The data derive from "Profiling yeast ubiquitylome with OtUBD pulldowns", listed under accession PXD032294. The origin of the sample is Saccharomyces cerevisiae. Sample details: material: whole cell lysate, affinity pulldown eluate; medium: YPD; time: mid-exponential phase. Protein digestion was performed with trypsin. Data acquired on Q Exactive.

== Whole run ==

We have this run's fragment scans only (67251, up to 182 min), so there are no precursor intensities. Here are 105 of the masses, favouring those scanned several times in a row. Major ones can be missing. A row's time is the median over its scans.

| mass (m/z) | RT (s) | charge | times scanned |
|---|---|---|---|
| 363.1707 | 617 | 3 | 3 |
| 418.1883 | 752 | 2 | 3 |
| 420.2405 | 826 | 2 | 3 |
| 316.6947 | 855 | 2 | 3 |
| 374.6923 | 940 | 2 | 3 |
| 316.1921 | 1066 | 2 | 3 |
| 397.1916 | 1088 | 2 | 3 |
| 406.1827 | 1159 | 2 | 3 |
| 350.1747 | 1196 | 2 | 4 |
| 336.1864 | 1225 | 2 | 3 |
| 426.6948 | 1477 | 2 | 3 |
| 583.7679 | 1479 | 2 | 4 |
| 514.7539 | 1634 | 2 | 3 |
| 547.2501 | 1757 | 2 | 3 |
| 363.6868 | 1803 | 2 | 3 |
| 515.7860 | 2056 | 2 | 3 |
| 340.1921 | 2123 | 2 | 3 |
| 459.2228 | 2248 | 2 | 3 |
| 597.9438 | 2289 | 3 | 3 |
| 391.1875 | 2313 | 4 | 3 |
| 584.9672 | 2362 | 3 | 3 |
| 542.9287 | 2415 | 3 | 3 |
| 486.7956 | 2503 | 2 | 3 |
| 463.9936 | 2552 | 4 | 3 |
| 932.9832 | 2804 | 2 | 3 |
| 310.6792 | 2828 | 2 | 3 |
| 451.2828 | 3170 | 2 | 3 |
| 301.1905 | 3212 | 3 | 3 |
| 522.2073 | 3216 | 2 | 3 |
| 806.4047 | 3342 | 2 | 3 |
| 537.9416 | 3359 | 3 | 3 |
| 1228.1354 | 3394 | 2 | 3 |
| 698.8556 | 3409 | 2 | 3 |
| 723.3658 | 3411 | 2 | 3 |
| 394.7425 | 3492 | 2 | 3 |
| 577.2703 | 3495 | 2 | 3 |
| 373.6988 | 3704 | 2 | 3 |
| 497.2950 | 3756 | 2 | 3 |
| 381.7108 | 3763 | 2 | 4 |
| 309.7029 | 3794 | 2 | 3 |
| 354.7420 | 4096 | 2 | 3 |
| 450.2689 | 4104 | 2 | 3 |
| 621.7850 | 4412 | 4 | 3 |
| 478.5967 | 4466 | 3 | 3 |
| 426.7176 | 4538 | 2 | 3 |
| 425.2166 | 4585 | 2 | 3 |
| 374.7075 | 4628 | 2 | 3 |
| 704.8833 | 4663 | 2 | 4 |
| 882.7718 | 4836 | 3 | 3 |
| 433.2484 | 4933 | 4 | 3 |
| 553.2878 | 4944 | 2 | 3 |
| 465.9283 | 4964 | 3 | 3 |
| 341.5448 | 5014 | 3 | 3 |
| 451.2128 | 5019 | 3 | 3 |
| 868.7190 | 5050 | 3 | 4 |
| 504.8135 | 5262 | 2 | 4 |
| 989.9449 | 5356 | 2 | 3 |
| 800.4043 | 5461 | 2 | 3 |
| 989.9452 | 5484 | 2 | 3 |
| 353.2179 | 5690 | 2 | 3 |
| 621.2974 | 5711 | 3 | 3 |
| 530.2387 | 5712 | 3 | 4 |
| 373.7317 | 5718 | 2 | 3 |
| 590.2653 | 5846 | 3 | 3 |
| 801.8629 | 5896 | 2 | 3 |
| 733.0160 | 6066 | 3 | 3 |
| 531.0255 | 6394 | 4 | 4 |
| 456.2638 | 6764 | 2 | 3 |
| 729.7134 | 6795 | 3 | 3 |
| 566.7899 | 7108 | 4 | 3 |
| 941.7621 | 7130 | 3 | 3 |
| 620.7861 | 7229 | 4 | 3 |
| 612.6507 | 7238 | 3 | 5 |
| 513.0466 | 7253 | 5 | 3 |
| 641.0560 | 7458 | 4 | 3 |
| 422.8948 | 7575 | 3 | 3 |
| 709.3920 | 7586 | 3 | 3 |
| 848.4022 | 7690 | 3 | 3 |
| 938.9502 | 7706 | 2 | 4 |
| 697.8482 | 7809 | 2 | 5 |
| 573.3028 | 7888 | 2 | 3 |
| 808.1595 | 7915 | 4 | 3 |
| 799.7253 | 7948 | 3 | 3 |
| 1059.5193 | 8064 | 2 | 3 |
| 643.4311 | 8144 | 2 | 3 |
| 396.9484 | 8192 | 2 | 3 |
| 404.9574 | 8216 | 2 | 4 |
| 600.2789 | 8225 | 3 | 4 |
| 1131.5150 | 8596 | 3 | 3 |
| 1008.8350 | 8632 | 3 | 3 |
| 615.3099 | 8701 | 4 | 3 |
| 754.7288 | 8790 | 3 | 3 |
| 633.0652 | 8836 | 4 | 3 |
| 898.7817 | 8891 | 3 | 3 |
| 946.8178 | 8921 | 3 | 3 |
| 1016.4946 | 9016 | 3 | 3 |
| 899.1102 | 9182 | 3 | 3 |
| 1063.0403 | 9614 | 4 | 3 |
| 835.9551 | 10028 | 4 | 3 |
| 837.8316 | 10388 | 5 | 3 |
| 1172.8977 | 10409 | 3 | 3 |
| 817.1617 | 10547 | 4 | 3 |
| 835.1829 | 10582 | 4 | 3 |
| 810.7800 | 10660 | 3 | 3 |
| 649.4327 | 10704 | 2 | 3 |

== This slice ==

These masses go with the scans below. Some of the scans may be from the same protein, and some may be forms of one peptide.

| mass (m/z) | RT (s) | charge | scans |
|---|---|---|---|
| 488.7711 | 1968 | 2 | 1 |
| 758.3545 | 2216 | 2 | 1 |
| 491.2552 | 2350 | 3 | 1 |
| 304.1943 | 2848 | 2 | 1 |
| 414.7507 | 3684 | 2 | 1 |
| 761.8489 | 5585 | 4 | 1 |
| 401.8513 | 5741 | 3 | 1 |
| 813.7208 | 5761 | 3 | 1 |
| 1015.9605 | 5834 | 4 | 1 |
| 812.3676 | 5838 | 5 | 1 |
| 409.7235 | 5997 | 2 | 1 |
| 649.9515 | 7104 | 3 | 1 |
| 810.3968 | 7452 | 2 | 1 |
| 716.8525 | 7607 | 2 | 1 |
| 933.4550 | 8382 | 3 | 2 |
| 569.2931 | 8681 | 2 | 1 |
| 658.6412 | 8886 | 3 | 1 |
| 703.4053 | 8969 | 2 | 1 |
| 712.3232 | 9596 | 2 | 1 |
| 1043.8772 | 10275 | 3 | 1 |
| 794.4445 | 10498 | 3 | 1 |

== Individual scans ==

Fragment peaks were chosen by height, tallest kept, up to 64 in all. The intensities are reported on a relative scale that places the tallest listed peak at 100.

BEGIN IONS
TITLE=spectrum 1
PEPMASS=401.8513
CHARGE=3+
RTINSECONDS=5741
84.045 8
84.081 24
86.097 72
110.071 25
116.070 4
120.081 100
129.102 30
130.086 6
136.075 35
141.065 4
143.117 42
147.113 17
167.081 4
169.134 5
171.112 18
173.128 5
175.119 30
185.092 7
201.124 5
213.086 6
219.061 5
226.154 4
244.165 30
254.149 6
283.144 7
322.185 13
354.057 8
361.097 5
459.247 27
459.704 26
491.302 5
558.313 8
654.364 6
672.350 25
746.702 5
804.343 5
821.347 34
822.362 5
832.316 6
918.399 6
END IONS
Call: VADPC[Methylthio]NVHFR
Confidence: 99%
Could also be: none
Fragment annotation: 110.071 [imm H] | 120.081 [imm F] | 143.117 [a2] | 171.112 [b2] | 175.119 [y1] | 185.092 [int DP-CO] | 213.086 [int DP] | 322.185 [y2] | 361.097 [int PC[Methylthio]N] | 459.247 [y3] | 459.704 [y7++] | 558.313 [y4] | 672.350 [y5] | 821.347 [y6] | 918.399 [y7]

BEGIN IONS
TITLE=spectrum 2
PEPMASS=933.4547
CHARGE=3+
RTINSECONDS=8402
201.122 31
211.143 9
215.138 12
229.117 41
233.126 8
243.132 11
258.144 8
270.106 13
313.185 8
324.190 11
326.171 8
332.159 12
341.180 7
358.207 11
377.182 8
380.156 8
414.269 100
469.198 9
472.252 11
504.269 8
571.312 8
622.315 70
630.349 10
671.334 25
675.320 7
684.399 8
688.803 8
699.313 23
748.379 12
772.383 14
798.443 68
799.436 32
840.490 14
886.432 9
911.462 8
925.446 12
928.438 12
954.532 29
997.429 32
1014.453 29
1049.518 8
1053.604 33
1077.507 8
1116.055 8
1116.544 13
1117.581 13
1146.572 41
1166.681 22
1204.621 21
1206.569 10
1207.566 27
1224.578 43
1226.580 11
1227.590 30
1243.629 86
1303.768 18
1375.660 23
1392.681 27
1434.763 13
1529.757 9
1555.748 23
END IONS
Call: QDLYEHIDPLPAYPPSYDLVNPNK
Confidence: 90%
Could also be: none
Fragment annotation: 326.171 [int IDP] | 332.159 [int PAY] | 341.180 [y3-NH3] | 358.207 [y3] | 472.252 [y4] | 571.312 [y5] | 622.315 [y11++] | 684.399 [y6] | 799.436 [y7] | 997.429 [b8-NH3] | 1014.453 [b8] | 1049.518 [y9] | 1146.572 [y10] | 1206.569 [b10-H2O] | 1207.566 [b10-NH3] | 1224.578 [b10] | 1243.629 [y11] | 1375.660 [b12-NH3] | 1392.681 [b12] | 1555.748 [b13]

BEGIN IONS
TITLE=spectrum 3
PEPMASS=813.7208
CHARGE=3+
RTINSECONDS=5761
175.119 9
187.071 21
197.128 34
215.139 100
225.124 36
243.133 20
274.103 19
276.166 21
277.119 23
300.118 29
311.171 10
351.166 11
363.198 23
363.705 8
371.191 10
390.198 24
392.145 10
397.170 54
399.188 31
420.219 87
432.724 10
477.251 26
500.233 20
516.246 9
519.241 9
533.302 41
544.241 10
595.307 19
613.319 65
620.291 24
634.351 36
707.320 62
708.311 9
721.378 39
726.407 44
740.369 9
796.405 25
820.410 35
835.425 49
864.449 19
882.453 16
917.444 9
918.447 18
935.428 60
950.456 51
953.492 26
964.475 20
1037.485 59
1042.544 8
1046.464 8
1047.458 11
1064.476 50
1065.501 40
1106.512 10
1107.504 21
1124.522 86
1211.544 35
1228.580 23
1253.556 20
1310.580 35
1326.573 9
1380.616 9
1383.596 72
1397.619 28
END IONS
Call: TPTEALISSAASGESSDNSTLGSTR
Confidence: 99%
Could also be: none
Fragment annotation: 175.119 [y1] | 187.071 [int GE] | 197.128 [int TL-H2O] | 215.139 [int TL] | 274.103 [int SGE] | 276.166 [y2] | 363.198 [y3] | 399.188 [int PTEA] | 420.219 [y4] | 500.233 [b5] | 519.241 [y10++] | 533.302 [y5] | 595.307 [b6-H2O] | 613.319 [b6] | 634.351 [y6] | 721.378 [y7] | 726.407 [b7] | 835.425 [y8] | 882.453 [b9-H2O] | 950.456 [y9] | 953.492 [b10-H2O] | 1037.485 [y10] | 1042.544 [b11] | 1106.512 [y11-H2O] | 1107.504 [y11-NH3] | 1124.522 [y11] | 1253.556 [y12] | 1310.580 [y13] | 1397.619 [y14]

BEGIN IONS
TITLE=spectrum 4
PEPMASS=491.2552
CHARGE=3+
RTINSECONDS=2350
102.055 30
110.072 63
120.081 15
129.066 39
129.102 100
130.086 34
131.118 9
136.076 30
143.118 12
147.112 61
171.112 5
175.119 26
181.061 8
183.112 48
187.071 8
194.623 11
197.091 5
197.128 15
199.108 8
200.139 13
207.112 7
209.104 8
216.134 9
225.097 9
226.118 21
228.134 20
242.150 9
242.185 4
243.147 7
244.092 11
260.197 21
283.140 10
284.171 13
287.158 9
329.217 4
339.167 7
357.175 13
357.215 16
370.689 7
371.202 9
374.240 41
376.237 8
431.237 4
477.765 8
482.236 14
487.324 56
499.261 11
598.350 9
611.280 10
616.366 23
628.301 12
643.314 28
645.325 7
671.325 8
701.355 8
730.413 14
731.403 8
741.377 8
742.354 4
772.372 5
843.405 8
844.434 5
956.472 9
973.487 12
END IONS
Call: AGNKQENNEINIK
Confidence: 99%
Could also be: none
Fragment annotation: 102.055 [imm E] | 129.066 [b2] | 129.102 [y1-H2O] | 130.086 [y1-NH3] | 147.112 [y1] | 225.097 [b3-H2O] | 242.185 [y2-H2O] | 260.197 [y2] | 339.167 [int NEI-H2O] | 357.175 [int NEI] | 357.215 [y3-NH3] | 371.202 [b4] | 374.240 [y3] | 482.236 [b5-NH3] | 487.324 [y4] | 499.261 [b5] | 598.350 [y5-H2O] | 611.280 [b6-NH3] | 616.366 [y5] | 628.301 [b6] | 730.413 [y6] | 742.354 [b7] | 956.472 [y8-NH3] | 973.487 [y8]

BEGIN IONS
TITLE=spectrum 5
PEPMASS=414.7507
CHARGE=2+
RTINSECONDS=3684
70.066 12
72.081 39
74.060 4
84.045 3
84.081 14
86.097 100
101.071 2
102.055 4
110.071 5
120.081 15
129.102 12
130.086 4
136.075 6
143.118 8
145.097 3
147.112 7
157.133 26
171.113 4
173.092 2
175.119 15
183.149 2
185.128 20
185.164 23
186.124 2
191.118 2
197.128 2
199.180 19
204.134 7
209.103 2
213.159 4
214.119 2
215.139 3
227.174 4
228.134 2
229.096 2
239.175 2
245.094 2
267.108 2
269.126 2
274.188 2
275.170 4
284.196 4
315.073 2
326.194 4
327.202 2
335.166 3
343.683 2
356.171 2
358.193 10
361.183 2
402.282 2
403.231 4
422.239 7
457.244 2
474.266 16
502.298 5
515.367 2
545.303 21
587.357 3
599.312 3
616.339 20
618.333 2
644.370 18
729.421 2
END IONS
Call: VINVIDR
Confidence: 98%
Could also be: none
Fragment annotation: 72.081 [imm V] | 86.097 [imm L/I] | 175.119 [y1] | 185.164 [a2] | 186.124 [int NV-CO] | 213.159 [b2] | 214.119 [int NV] | 228.134 [int IN] | 327.202 [b3] | 403.231 [y3] | 502.298 [y4] | 599.312 [y5-NH3] | 616.339 [y5] | 729.421 [y6]

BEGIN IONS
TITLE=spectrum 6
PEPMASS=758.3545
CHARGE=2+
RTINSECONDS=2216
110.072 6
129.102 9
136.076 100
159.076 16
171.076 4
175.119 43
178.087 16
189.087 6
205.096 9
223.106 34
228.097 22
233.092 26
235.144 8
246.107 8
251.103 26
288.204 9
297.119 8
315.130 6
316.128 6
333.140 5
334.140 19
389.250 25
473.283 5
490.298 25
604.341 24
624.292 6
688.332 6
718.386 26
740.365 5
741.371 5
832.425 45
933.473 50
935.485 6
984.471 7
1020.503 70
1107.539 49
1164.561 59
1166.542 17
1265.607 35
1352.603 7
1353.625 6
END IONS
Call: YSTGSSTNNNTTIR
Confidence: 99%
Could also be: none
Fragment annotation: 136.076 [imm Y] | 159.076 [int TG] | 171.076 [int ST-H2O] | 175.119 [y1] | 189.087 [int ST] | 223.106 [a2] | 228.097 [int STG-H2O] | 233.092 [b2-H2O] | 246.107 [int STG] | 251.103 [b2] | 288.204 [y2] | 333.140 [int STGS] | 334.140 [b3-H2O] | 389.250 [y3] | 490.298 [y4] | 604.341 [y5] | 718.386 [y6] | 832.425 [y7] | 933.473 [y8] | 1020.503 [y9] | 1107.539 [y10] | 1164.561 [y11] | 1265.607 [y12]

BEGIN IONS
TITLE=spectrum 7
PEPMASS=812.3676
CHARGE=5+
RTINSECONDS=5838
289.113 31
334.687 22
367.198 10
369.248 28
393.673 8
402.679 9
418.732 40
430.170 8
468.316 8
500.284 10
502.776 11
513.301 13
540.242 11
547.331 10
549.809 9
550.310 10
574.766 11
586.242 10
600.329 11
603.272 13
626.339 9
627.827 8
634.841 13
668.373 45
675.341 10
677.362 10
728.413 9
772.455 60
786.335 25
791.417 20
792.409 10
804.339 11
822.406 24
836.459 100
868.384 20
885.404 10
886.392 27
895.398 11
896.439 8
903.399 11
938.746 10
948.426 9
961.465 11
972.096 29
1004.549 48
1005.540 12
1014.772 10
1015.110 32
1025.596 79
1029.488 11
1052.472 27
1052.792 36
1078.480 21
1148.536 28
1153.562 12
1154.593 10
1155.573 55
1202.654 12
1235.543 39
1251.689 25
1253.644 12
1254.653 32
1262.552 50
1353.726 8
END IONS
Call: SNSSNLNSVIETEEDDEHHESSGGDHPEPGVPVNTTIK
Confidence: 90%
Could also be: none
Fragment annotation: 289.113 [b3] | 513.301 [y10++] | 586.242 [b6-NH3] | 603.272 [b6] | 626.339 [y12++] | 772.455 [y7] | 786.335 [b8-H2O] | 804.339 [b8] | 885.404 [b9-H2O] | 886.392 [b9-NH3] | 896.439 [y18++] | 903.399 [b9] | 1014.772 [y28+++] | 1015.110 [y28+++ 13C] | 1025.596 [y10] | 1029.488 [y20++] | 1052.472 [y29+++] | 1153.562 [y22-H2O++] | 1251.689 [y12]

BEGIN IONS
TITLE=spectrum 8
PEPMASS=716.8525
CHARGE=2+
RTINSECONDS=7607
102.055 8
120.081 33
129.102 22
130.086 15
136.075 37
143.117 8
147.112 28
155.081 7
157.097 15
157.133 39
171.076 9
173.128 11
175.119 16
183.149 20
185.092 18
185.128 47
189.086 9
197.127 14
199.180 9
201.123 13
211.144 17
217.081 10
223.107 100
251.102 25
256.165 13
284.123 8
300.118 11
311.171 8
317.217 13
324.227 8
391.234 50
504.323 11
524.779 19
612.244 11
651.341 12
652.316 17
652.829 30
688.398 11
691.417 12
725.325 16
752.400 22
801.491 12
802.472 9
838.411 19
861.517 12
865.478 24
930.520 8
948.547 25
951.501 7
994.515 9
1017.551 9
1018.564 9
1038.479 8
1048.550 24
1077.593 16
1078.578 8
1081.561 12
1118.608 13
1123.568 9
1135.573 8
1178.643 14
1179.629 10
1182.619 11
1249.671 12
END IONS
Call: SYTSELTM[Oxidation]LPFK
Confidence: 99%
Could also be: none
Fragment annotation: 102.055 [imm E] | 120.081 [imm F] | 129.102 [y1-H2O] | 130.086 [y1-NH3] | 136.075 [imm Y] | 147.112 [y1] | 223.107 [a2] | 251.102 [b2] | 391.234 [y3] | 504.323 [y4] | 651.341 [y5] | 688.398 [y6-CH4SO] | 752.400 [y6] | 801.491 [y7-CH4SO] | 865.478 [y7] | 994.515 [y8] | 1081.561 [y9] | 1118.608 [y10-CH4SO] | 1182.619 [y10]
Likely also present: ALATESGINFLAVK, charge 2, m/z 717.40; its peaks: 185.128 [b2] | 256.165 [b3] | 317.217 [y3] | 691.417 [y6] | 861.517 [y8] | 948.547 [y9] | 1077.593 [y10] | 1178.643 [y11] | 1249.671 [y12]

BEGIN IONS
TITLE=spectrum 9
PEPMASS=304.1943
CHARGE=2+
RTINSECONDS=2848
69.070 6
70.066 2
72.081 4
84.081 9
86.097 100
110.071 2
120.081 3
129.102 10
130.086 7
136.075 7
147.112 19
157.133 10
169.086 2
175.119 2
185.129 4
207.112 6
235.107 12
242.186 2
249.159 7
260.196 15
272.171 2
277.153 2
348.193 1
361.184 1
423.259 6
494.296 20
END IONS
Call: none found

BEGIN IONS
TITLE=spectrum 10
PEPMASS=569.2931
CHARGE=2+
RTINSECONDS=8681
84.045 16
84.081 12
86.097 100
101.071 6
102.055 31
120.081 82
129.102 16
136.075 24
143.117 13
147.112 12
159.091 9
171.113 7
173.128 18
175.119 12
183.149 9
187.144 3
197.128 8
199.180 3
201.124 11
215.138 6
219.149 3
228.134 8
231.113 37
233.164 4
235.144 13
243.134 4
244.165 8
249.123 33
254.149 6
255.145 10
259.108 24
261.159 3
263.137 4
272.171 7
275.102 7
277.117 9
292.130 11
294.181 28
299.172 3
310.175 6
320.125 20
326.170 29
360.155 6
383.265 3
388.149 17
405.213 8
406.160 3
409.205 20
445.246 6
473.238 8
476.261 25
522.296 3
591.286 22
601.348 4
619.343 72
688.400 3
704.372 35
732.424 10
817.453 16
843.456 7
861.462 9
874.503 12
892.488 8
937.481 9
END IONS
Call: EFELPIDFK
Confidence: 99%
Could also be: none
Fragment annotation: 84.045 [imm E-H2O] | 84.081 [imm K-NH3] | 86.097 [imm L/I] | 102.055 [a1] | 120.081 [imm F] | 129.102 [y1-H2O] | 147.112 [y1] | 215.138 [int EL-CO] | 243.134 [int EL] | 249.123 [a2] | 259.108 [b2-H2O] | 277.117 [b2] | 294.181 [y2] | 310.175 [y5++] | 326.170 [int PID] | 388.149 [b3-H2O] | 406.160 [b3] | 409.205 [y3] | 473.238 [int PIDF] | 522.296 [y4] | 619.343 [y5] | 732.424 [y6] | 843.456 [y7-H2O] | 861.462 [y7]

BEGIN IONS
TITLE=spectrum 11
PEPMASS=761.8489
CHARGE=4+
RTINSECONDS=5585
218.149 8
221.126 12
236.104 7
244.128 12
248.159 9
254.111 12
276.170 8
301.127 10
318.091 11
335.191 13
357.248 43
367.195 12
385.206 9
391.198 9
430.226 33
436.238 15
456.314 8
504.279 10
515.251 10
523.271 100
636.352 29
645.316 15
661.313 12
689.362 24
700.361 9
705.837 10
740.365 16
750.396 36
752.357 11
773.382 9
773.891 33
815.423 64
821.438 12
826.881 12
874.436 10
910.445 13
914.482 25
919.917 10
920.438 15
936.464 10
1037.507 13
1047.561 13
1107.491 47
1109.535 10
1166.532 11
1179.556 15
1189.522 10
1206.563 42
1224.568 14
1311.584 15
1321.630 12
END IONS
Call: FKDLNATSDDVWNEDKETDANISTSTK
Confidence: 90%
Could also be: none
Fragment annotation: 244.128 [b4-NH3++] | 248.159 [y2] | 276.170 [b2] | 301.127 [int WN] | 318.091 [int SDD] | 335.191 [y3] | 367.195 [y7-NH3++] | 391.198 [b3] | 436.238 [y4] | 504.279 [b4] | 523.271 [y5] | 636.352 [y6] | 689.362 [b6] | 750.396 [y7] | 773.382 [b7-NH3] | 821.438 [y8] | 826.881 [y15++] | 919.917 [y16++] | 936.464 [y9] | 1037.507 [y10] | 1107.491 [b10] | 1166.532 [y11] | 1189.522 [b11-NH3] | 1206.563 [b11]

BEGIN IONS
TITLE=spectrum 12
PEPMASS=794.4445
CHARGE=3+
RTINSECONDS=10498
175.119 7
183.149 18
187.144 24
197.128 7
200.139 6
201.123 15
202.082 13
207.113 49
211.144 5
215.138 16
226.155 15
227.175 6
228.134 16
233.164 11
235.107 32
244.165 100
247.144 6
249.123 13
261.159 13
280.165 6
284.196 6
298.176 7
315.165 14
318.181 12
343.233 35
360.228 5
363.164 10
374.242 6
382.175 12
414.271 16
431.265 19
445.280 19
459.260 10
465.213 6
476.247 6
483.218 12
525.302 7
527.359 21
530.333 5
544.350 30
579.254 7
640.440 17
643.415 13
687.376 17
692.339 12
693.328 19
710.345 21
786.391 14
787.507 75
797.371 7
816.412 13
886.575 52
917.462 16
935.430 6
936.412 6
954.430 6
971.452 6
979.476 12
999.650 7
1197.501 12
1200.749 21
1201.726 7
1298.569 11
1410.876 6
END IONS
Call: SFFTNLSSSPISNLVFLLAVPK
Confidence: 99%
Could also be: none
Fragment annotation: 183.149 [int PI-CO] | 197.128 [int VP] | 200.139 [int NL-CO] | 201.123 [int LS] | 202.082 [int SN] | 207.113 [a2] | 211.144 [int PI] | 226.155 [y2-H2O] | 227.175 [int LL] | 228.134 [int NL] | 233.164 [int FL-CO] | 235.107 [b2] | 244.165 [y2] | 247.144 [int VF] | 249.123 [int FT] | 261.159 [int FL] | 280.165 [int SPI-H2O] | 284.196 [int LAV] | 298.176 [int SPI] | 315.165 [int NLS] | 343.233 [y3] | 360.228 [int LVF] | 363.164 [int FTN] | 374.242 [int FLL] | 382.175 [b3] | 414.271 [y4] | 445.280 [int FLLA] | 465.213 [b4-H2O] | 476.247 [int FTNL] | 483.218 [b4] | 525.302 [int PISNL] | 527.359 [y5] | 579.254 [b5-H2O] | 640.440 [y6] | 692.339 [b6-H2O] | 693.328 [b6-NH3] | 710.345 [b6] | 787.507 [y7] | 797.371 [b7] | 886.575 [y8] | 954.430 [b9-NH3] | 971.452 [b9] | 999.650 [y9] | 1200.749 [y11] | 1410.876 [y13]

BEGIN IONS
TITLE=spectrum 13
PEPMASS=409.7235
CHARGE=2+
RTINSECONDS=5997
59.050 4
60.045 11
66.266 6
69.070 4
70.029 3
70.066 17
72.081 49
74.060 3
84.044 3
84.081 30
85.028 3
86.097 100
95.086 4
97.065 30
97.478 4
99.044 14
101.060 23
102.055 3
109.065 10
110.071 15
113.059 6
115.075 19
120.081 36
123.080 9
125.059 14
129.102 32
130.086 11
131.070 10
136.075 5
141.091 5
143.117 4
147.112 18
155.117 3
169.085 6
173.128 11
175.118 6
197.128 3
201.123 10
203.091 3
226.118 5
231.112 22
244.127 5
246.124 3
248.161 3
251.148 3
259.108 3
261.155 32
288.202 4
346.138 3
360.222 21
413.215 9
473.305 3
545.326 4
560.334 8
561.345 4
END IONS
Call: [Gln->pyro-Glu]-QFSLVNK
Confidence: 99%
Could also be: none
Fragment annotation: 60.045 [imm S] | 72.081 [imm V] | 84.044 [a1] | 84.081 [imm K-NH3] | 86.097 [imm L/I] | 120.081 [imm F] | 129.102 [y1-H2O] | 130.086 [y1-NH3] | 147.112 [y1] | 173.128 [int SL-CO] | 201.123 [int SL] | 231.112 [a2] | 244.127 [y2-NH3] | 259.108 [b2] | 261.155 [y2] | 346.138 [b3] | 360.222 [y3] | 473.305 [y4] | 560.334 [y5]

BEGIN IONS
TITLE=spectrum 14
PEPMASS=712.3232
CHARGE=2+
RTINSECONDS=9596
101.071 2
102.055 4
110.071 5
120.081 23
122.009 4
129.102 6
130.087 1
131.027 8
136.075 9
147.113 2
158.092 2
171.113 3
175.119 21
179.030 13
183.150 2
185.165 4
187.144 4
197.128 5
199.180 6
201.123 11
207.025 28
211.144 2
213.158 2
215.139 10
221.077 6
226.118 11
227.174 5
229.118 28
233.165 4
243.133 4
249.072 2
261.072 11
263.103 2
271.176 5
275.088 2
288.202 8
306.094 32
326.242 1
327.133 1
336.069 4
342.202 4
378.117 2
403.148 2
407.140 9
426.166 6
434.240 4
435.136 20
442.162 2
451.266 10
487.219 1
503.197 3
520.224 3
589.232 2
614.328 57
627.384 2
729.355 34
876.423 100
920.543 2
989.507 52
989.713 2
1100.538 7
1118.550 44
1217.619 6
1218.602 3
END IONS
Call: GC[Methylthio]VEIFDYYLR
Confidence: 99%
Could also be: none
Fragment annotation: 102.055 [imm E] | 120.081 [imm F] | 136.075 [imm Y] | 158.092 [y1-NH3] | 175.119 [y1] | 179.030 [a2] | 201.123 [int VE-CO] | 207.025 [b2] | 215.139 [int EI-CO] | 221.077 [int C[Methylthio]V-CO] | 229.118 [int VE] | 243.133 [int EI] | 249.072 [int C[Methylthio]V] | 263.103 [int FD] | 271.176 [y2-NH3] | 288.202 [y2] | 306.094 [b3] | 327.133 [int YY] | 342.202 [int VEI] | 378.117 [int C[Methylthio]VE] | 407.140 [a4] | 426.166 [int FDY] | 434.240 [y3-NH3] | 435.136 [b4] | 442.162 [int DYY] | 451.266 [y3] | 589.232 [int FDYY] | 614.328 [y4] | 729.355 [y5] | 876.423 [y6] | 989.507 [y7] | 1100.538 [y8-H2O] | 1118.550 [y8] | 1217.619 [y9]

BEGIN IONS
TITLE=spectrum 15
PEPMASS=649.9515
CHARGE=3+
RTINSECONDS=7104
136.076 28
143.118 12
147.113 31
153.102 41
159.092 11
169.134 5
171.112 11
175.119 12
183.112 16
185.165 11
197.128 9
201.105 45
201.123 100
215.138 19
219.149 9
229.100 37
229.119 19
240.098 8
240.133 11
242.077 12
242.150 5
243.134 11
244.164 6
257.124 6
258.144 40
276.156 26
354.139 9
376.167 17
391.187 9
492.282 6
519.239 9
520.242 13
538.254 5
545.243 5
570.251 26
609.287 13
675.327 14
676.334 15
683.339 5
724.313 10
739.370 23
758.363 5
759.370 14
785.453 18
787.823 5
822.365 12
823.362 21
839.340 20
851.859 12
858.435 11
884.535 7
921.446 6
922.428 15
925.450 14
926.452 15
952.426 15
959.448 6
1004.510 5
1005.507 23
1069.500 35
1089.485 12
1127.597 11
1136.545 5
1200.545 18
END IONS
Call: DLQQNMEHIDDAFDEK
Confidence: 99%
Could also be: none
Fragment annotation: 147.113 [y1] | 201.123 [a2] | 229.119 [b2] | 258.144 [y2-H2O] | 276.156 [y2] | 391.187 [y3] | 520.242 [y4-H2O] | 538.254 [y4] | 545.243 [y9++] | 609.287 [y5] | 724.313 [y6] | 787.823 [y13-NH3++] | 839.340 [y7] | 851.859 [y14-NH3++] | 952.426 [y8] | 1089.485 [y9]

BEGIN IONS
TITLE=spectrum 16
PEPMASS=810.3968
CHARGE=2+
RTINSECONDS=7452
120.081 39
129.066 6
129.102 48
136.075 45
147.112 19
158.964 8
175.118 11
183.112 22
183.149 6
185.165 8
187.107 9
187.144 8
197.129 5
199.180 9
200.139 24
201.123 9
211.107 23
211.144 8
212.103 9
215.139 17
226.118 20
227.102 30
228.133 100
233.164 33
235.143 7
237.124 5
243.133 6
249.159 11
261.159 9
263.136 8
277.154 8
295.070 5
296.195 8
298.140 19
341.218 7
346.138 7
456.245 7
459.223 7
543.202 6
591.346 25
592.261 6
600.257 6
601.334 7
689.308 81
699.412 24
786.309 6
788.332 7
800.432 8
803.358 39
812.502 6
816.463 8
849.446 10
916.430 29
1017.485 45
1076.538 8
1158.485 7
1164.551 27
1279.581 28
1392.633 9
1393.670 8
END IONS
Call: LNLDFTLNPNESDK
Confidence: 99%
Could also be: none
Fragment annotation: 120.081 [imm F] | 129.102 [y1-H2O] | 147.112 [y1] | 187.144 [int TL-CO] | 197.129 [int TL-H2O] | 200.139 [a2] | 211.107 [b2-NH3] | 212.103 [int NP] | 215.139 [int TL] | 228.133 [b2] | 341.218 [b3] | 456.245 [b4] | 543.202 [int PNESD] | 592.261 [y5] | 689.308 [y6] | 803.358 [y7] | 916.430 [y8] | 1017.485 [y9] | 1164.551 [y10] | 1279.581 [y11]

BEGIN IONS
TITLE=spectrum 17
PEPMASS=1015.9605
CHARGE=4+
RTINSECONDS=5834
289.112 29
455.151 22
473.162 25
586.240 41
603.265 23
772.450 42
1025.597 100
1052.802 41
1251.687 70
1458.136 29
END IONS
Call: SNSSNLNSVIETEEDDEHHESSGGDHPEPGVPVNTTIK selected as M+3
Confidence: 55%
Could also be: none
Fragment annotation: 289.112 [b3] | 473.162 [b5-NH3] | 586.240 [b6-NH3] | 603.265 [b6] | 772.450 [y7] | 1025.597 [y10] | 1251.687 [y12]

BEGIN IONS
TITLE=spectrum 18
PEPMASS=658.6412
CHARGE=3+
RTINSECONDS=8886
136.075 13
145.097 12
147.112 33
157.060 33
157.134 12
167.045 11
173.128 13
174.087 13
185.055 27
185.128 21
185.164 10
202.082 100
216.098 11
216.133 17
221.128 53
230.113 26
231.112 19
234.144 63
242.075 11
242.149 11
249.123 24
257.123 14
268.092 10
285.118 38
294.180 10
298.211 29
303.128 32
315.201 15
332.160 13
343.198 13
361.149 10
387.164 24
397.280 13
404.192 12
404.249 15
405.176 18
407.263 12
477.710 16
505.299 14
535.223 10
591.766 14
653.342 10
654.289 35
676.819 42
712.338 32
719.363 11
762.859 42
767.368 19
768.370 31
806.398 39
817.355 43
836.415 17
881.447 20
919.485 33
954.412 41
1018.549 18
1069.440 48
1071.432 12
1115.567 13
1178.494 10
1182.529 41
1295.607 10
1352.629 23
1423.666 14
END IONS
Call: SNTFTAGLLDHYC[Methylthio]TGLSK
Confidence: 99%
Could also be: none
Fragment annotation: 136.075 [imm Y] | 147.112 [y1] | 174.087 [a2] | 185.055 [b2-NH3] | 202.082 [b2] | 216.098 [int NT] | 216.133 [y2-H2O] | 221.128 [int TF-CO] | 230.113 [int TAG] | 231.112 [int TF-H2O] | 234.144 [y2] | 242.149 [int AGL] | 249.123 [int TF] | 285.118 [b3-H2O] | 303.128 [b3] | 343.198 [int TAGL] | 404.249 [y4] | 477.710 [y8++] | 505.299 [y5] | 535.223 [y9++] | 591.766 [y10++] | 654.289 [y6] | 676.819 [y12++] | 712.338 [y13++] | 762.859 [y14++] | 817.355 [y7] | 954.412 [y8] | 1069.440 [y9] | 1182.529 [y10] | 1295.607 [y11] | 1352.629 [y12] | 1423.666 [y13]

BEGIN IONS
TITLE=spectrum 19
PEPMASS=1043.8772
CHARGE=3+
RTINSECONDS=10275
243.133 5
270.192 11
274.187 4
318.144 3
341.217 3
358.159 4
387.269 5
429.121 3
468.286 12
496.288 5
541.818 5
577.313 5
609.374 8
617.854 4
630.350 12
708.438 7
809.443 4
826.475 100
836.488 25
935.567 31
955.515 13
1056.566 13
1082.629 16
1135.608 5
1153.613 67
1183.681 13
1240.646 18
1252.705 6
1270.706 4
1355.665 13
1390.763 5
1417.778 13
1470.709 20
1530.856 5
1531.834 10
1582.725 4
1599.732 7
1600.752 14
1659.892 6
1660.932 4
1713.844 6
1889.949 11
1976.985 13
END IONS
Call: RIPEIVQVFTSFLEDDSPTEPVNELVR
Confidence: 99%
Could also be: none
Fragment annotation: 243.133 [int EI] | 270.192 [b2] | 274.187 [y2] | 341.217 [int IVQ] | 358.159 [int LED] | 387.269 [y3] | 468.286 [b8++] | 496.288 [b4] | 541.818 [b9++] | 577.313 [y10++] | 609.374 [b5] | 630.350 [y5] | 708.438 [b6] | 809.443 [y7-NH3] | 826.475 [y7] | 836.488 [b7] | 935.567 [b8] | 955.515 [y8] | 1056.566 [y9] | 1082.629 [b9] | 1135.608 [y10-H2O] | 1153.613 [y10] | 1183.681 [b10] | 1240.646 [y11] | 1252.705 [b11-H2O] | 1270.706 [b11] | 1355.665 [y12] | 1417.778 [b12] | 1470.709 [y13] | 1530.856 [b13] | 1582.725 [y14-NH3] | 1599.732 [y14] | 1659.892 [b14] | 1889.949 [b16] | 1976.985 [b17]

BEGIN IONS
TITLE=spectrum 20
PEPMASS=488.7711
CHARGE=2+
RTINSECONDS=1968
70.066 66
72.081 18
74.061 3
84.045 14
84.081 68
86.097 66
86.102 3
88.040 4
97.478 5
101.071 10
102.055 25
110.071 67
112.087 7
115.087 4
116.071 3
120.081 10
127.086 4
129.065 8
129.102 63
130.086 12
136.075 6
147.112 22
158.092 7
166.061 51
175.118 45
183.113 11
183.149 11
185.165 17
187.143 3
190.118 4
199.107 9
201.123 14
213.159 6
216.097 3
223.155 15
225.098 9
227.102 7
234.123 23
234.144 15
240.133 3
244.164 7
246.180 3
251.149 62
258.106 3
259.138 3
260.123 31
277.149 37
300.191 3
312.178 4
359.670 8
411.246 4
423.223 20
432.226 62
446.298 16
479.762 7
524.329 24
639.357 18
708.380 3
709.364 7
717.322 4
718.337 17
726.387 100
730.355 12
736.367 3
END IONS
Call: IHSDLVHR
Confidence: 99%
Could also be: none
Fragment annotation: 72.081 [imm V] | 86.097 [imm L/I] | 88.040 [imm D] | 110.071 [imm H] | 112.087 [imm R-NH3] | 158.092 [y1-NH3] | 175.118 [y1] | 185.165 [int LV-CO] | 213.159 [int LV] | 223.155 [a2] | 225.098 [int HS] | 251.149 [b2] | 312.178 [y2] | 411.246 [y3] | 423.223 [y7-H2O++] | 432.226 [y7++] | 479.762 [parent-H2O++] | 524.329 [y4] | 639.357 [y5] | 708.380 [y6-H2O] | 709.364 [y6-NH3] | 726.387 [y6]

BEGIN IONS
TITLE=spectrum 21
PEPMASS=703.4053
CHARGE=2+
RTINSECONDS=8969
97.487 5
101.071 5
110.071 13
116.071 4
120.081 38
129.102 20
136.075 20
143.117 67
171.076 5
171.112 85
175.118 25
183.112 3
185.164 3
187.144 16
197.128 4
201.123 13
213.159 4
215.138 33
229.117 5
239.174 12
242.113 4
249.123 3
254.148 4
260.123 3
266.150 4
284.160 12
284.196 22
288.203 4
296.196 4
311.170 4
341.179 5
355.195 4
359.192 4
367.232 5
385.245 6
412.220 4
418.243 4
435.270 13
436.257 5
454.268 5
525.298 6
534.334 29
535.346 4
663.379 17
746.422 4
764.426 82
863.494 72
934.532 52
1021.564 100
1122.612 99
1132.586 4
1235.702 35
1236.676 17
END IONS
Call: AVLTSAVTEVFLR
Confidence: 99%
Could also be: none
Fragment annotation: 120.081 [imm F] | 143.117 [a2] | 171.112 [b2] | 175.118 [y1] | 183.112 [int VT-H2O] | 185.164 [int VL-CO] | 187.144 [int LT-CO] | 197.128 [int LT-H2O] | 201.123 [int VT] | 213.159 [int VL] | 215.138 [int LT] | 229.117 [int EV] | 242.113 [int TSA-H2O] | 260.123 [int TSA] | 284.196 [b3] | 288.203 [y2] | 359.192 [int TSAV] | 367.232 [b4-H2O] | 385.245 [b4] | 418.243 [y3-NH3] | 435.270 [y3] | 454.268 [b5-H2O] | 525.298 [b6-H2O] | 534.334 [y4] | 663.379 [y5] | 746.422 [y6-H2O] | 764.426 [y6] | 863.494 [y7] | 934.532 [y8] | 1021.564 [y9] | 1122.612 [y10] | 1235.702 [y11]

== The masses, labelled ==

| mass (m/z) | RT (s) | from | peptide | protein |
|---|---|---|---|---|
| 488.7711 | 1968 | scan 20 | IHSDLVHR | YHR131C |
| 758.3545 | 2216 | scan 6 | YSTGSSTNNNTTIR | YHR131C |
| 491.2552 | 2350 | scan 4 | AGNKQENNEINIK | BUD4 |
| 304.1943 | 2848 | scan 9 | unknown | - |
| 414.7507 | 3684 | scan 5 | VINVIDR | MSH2 |
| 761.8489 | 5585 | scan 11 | FKDLNATSDDVWNEDKETDANISTSTK | BUD4 |
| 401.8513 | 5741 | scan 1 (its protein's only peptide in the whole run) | VADPC[Methylthio]NVHFR | GPI1 (rests on one peptide) |
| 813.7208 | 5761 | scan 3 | TPTEALISSAASGESSDNSTLGSTR | YHR131C |
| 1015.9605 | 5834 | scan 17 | SNSSNLNSVIETEEDDEHHESSGGDHPEPGVPVNTTIK selected as M+3 (uncertain) | YHR131C, if the peptide is right |
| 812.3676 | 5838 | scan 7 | SNSSNLNSVIETEEDDEHHESSGGDHPEPGVPVNTTIK | YHR131C |
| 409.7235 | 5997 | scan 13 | [Gln->pyro-Glu]-QFSLVNK | BUD4 |
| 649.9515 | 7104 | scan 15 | DLQQNMEHIDDAFDEK | BUD4 |
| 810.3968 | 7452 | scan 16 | LNLDFTLNPNESDK | BUD4 |
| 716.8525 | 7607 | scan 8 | SYTSELTM[Oxidation]LPFK | SLC1 |
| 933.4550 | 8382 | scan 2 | QDLYEHIDPLPAYPPSYDLVNPNK | YHR131C |
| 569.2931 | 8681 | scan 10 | EFELPIDFK | BUD4 |
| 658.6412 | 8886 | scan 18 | SNTFTAGLLDHYC[Methylthio]TGLSK | YHR131C |
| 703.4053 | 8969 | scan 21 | AVLTSAVTEVFLR | YGR210C |
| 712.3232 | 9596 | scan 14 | GC[Methylthio]VEIFDYYLR | ERG9 |
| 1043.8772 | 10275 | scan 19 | RIPEIVQVFTSFLEDDSPTEPVNELVR | MSH2 |
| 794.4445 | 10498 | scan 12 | SFFTNLSSSPISNLVFLLAVPK | GGA2 |

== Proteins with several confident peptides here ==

- Scans 2, 3, 6, 7, 18 and 20: 6 peptides of PH domain-containing protein YHR131C (YHR131C, P38835). These scans cover residues 81-104, 195-202, 364-377, 380-422 and 462-499 of its 850 residues. Scan 17 may belong here too.
- Scans 4, 10, 11, 13, 15 and 16: 6 peptides of Bud site selection protein 4 (BUD4, P47136). These scans cover residues 218-231, 330-345, 395-421, 1004-1016, 1124-1132 and 1286-1292 of its 1447 residues.
- Scans 5 and 19: 2 peptides of DNA mismatch repair protein MSH2 (MSH2, P25847). These scans cover residues 213-219 and 424-450 of its 964 residues.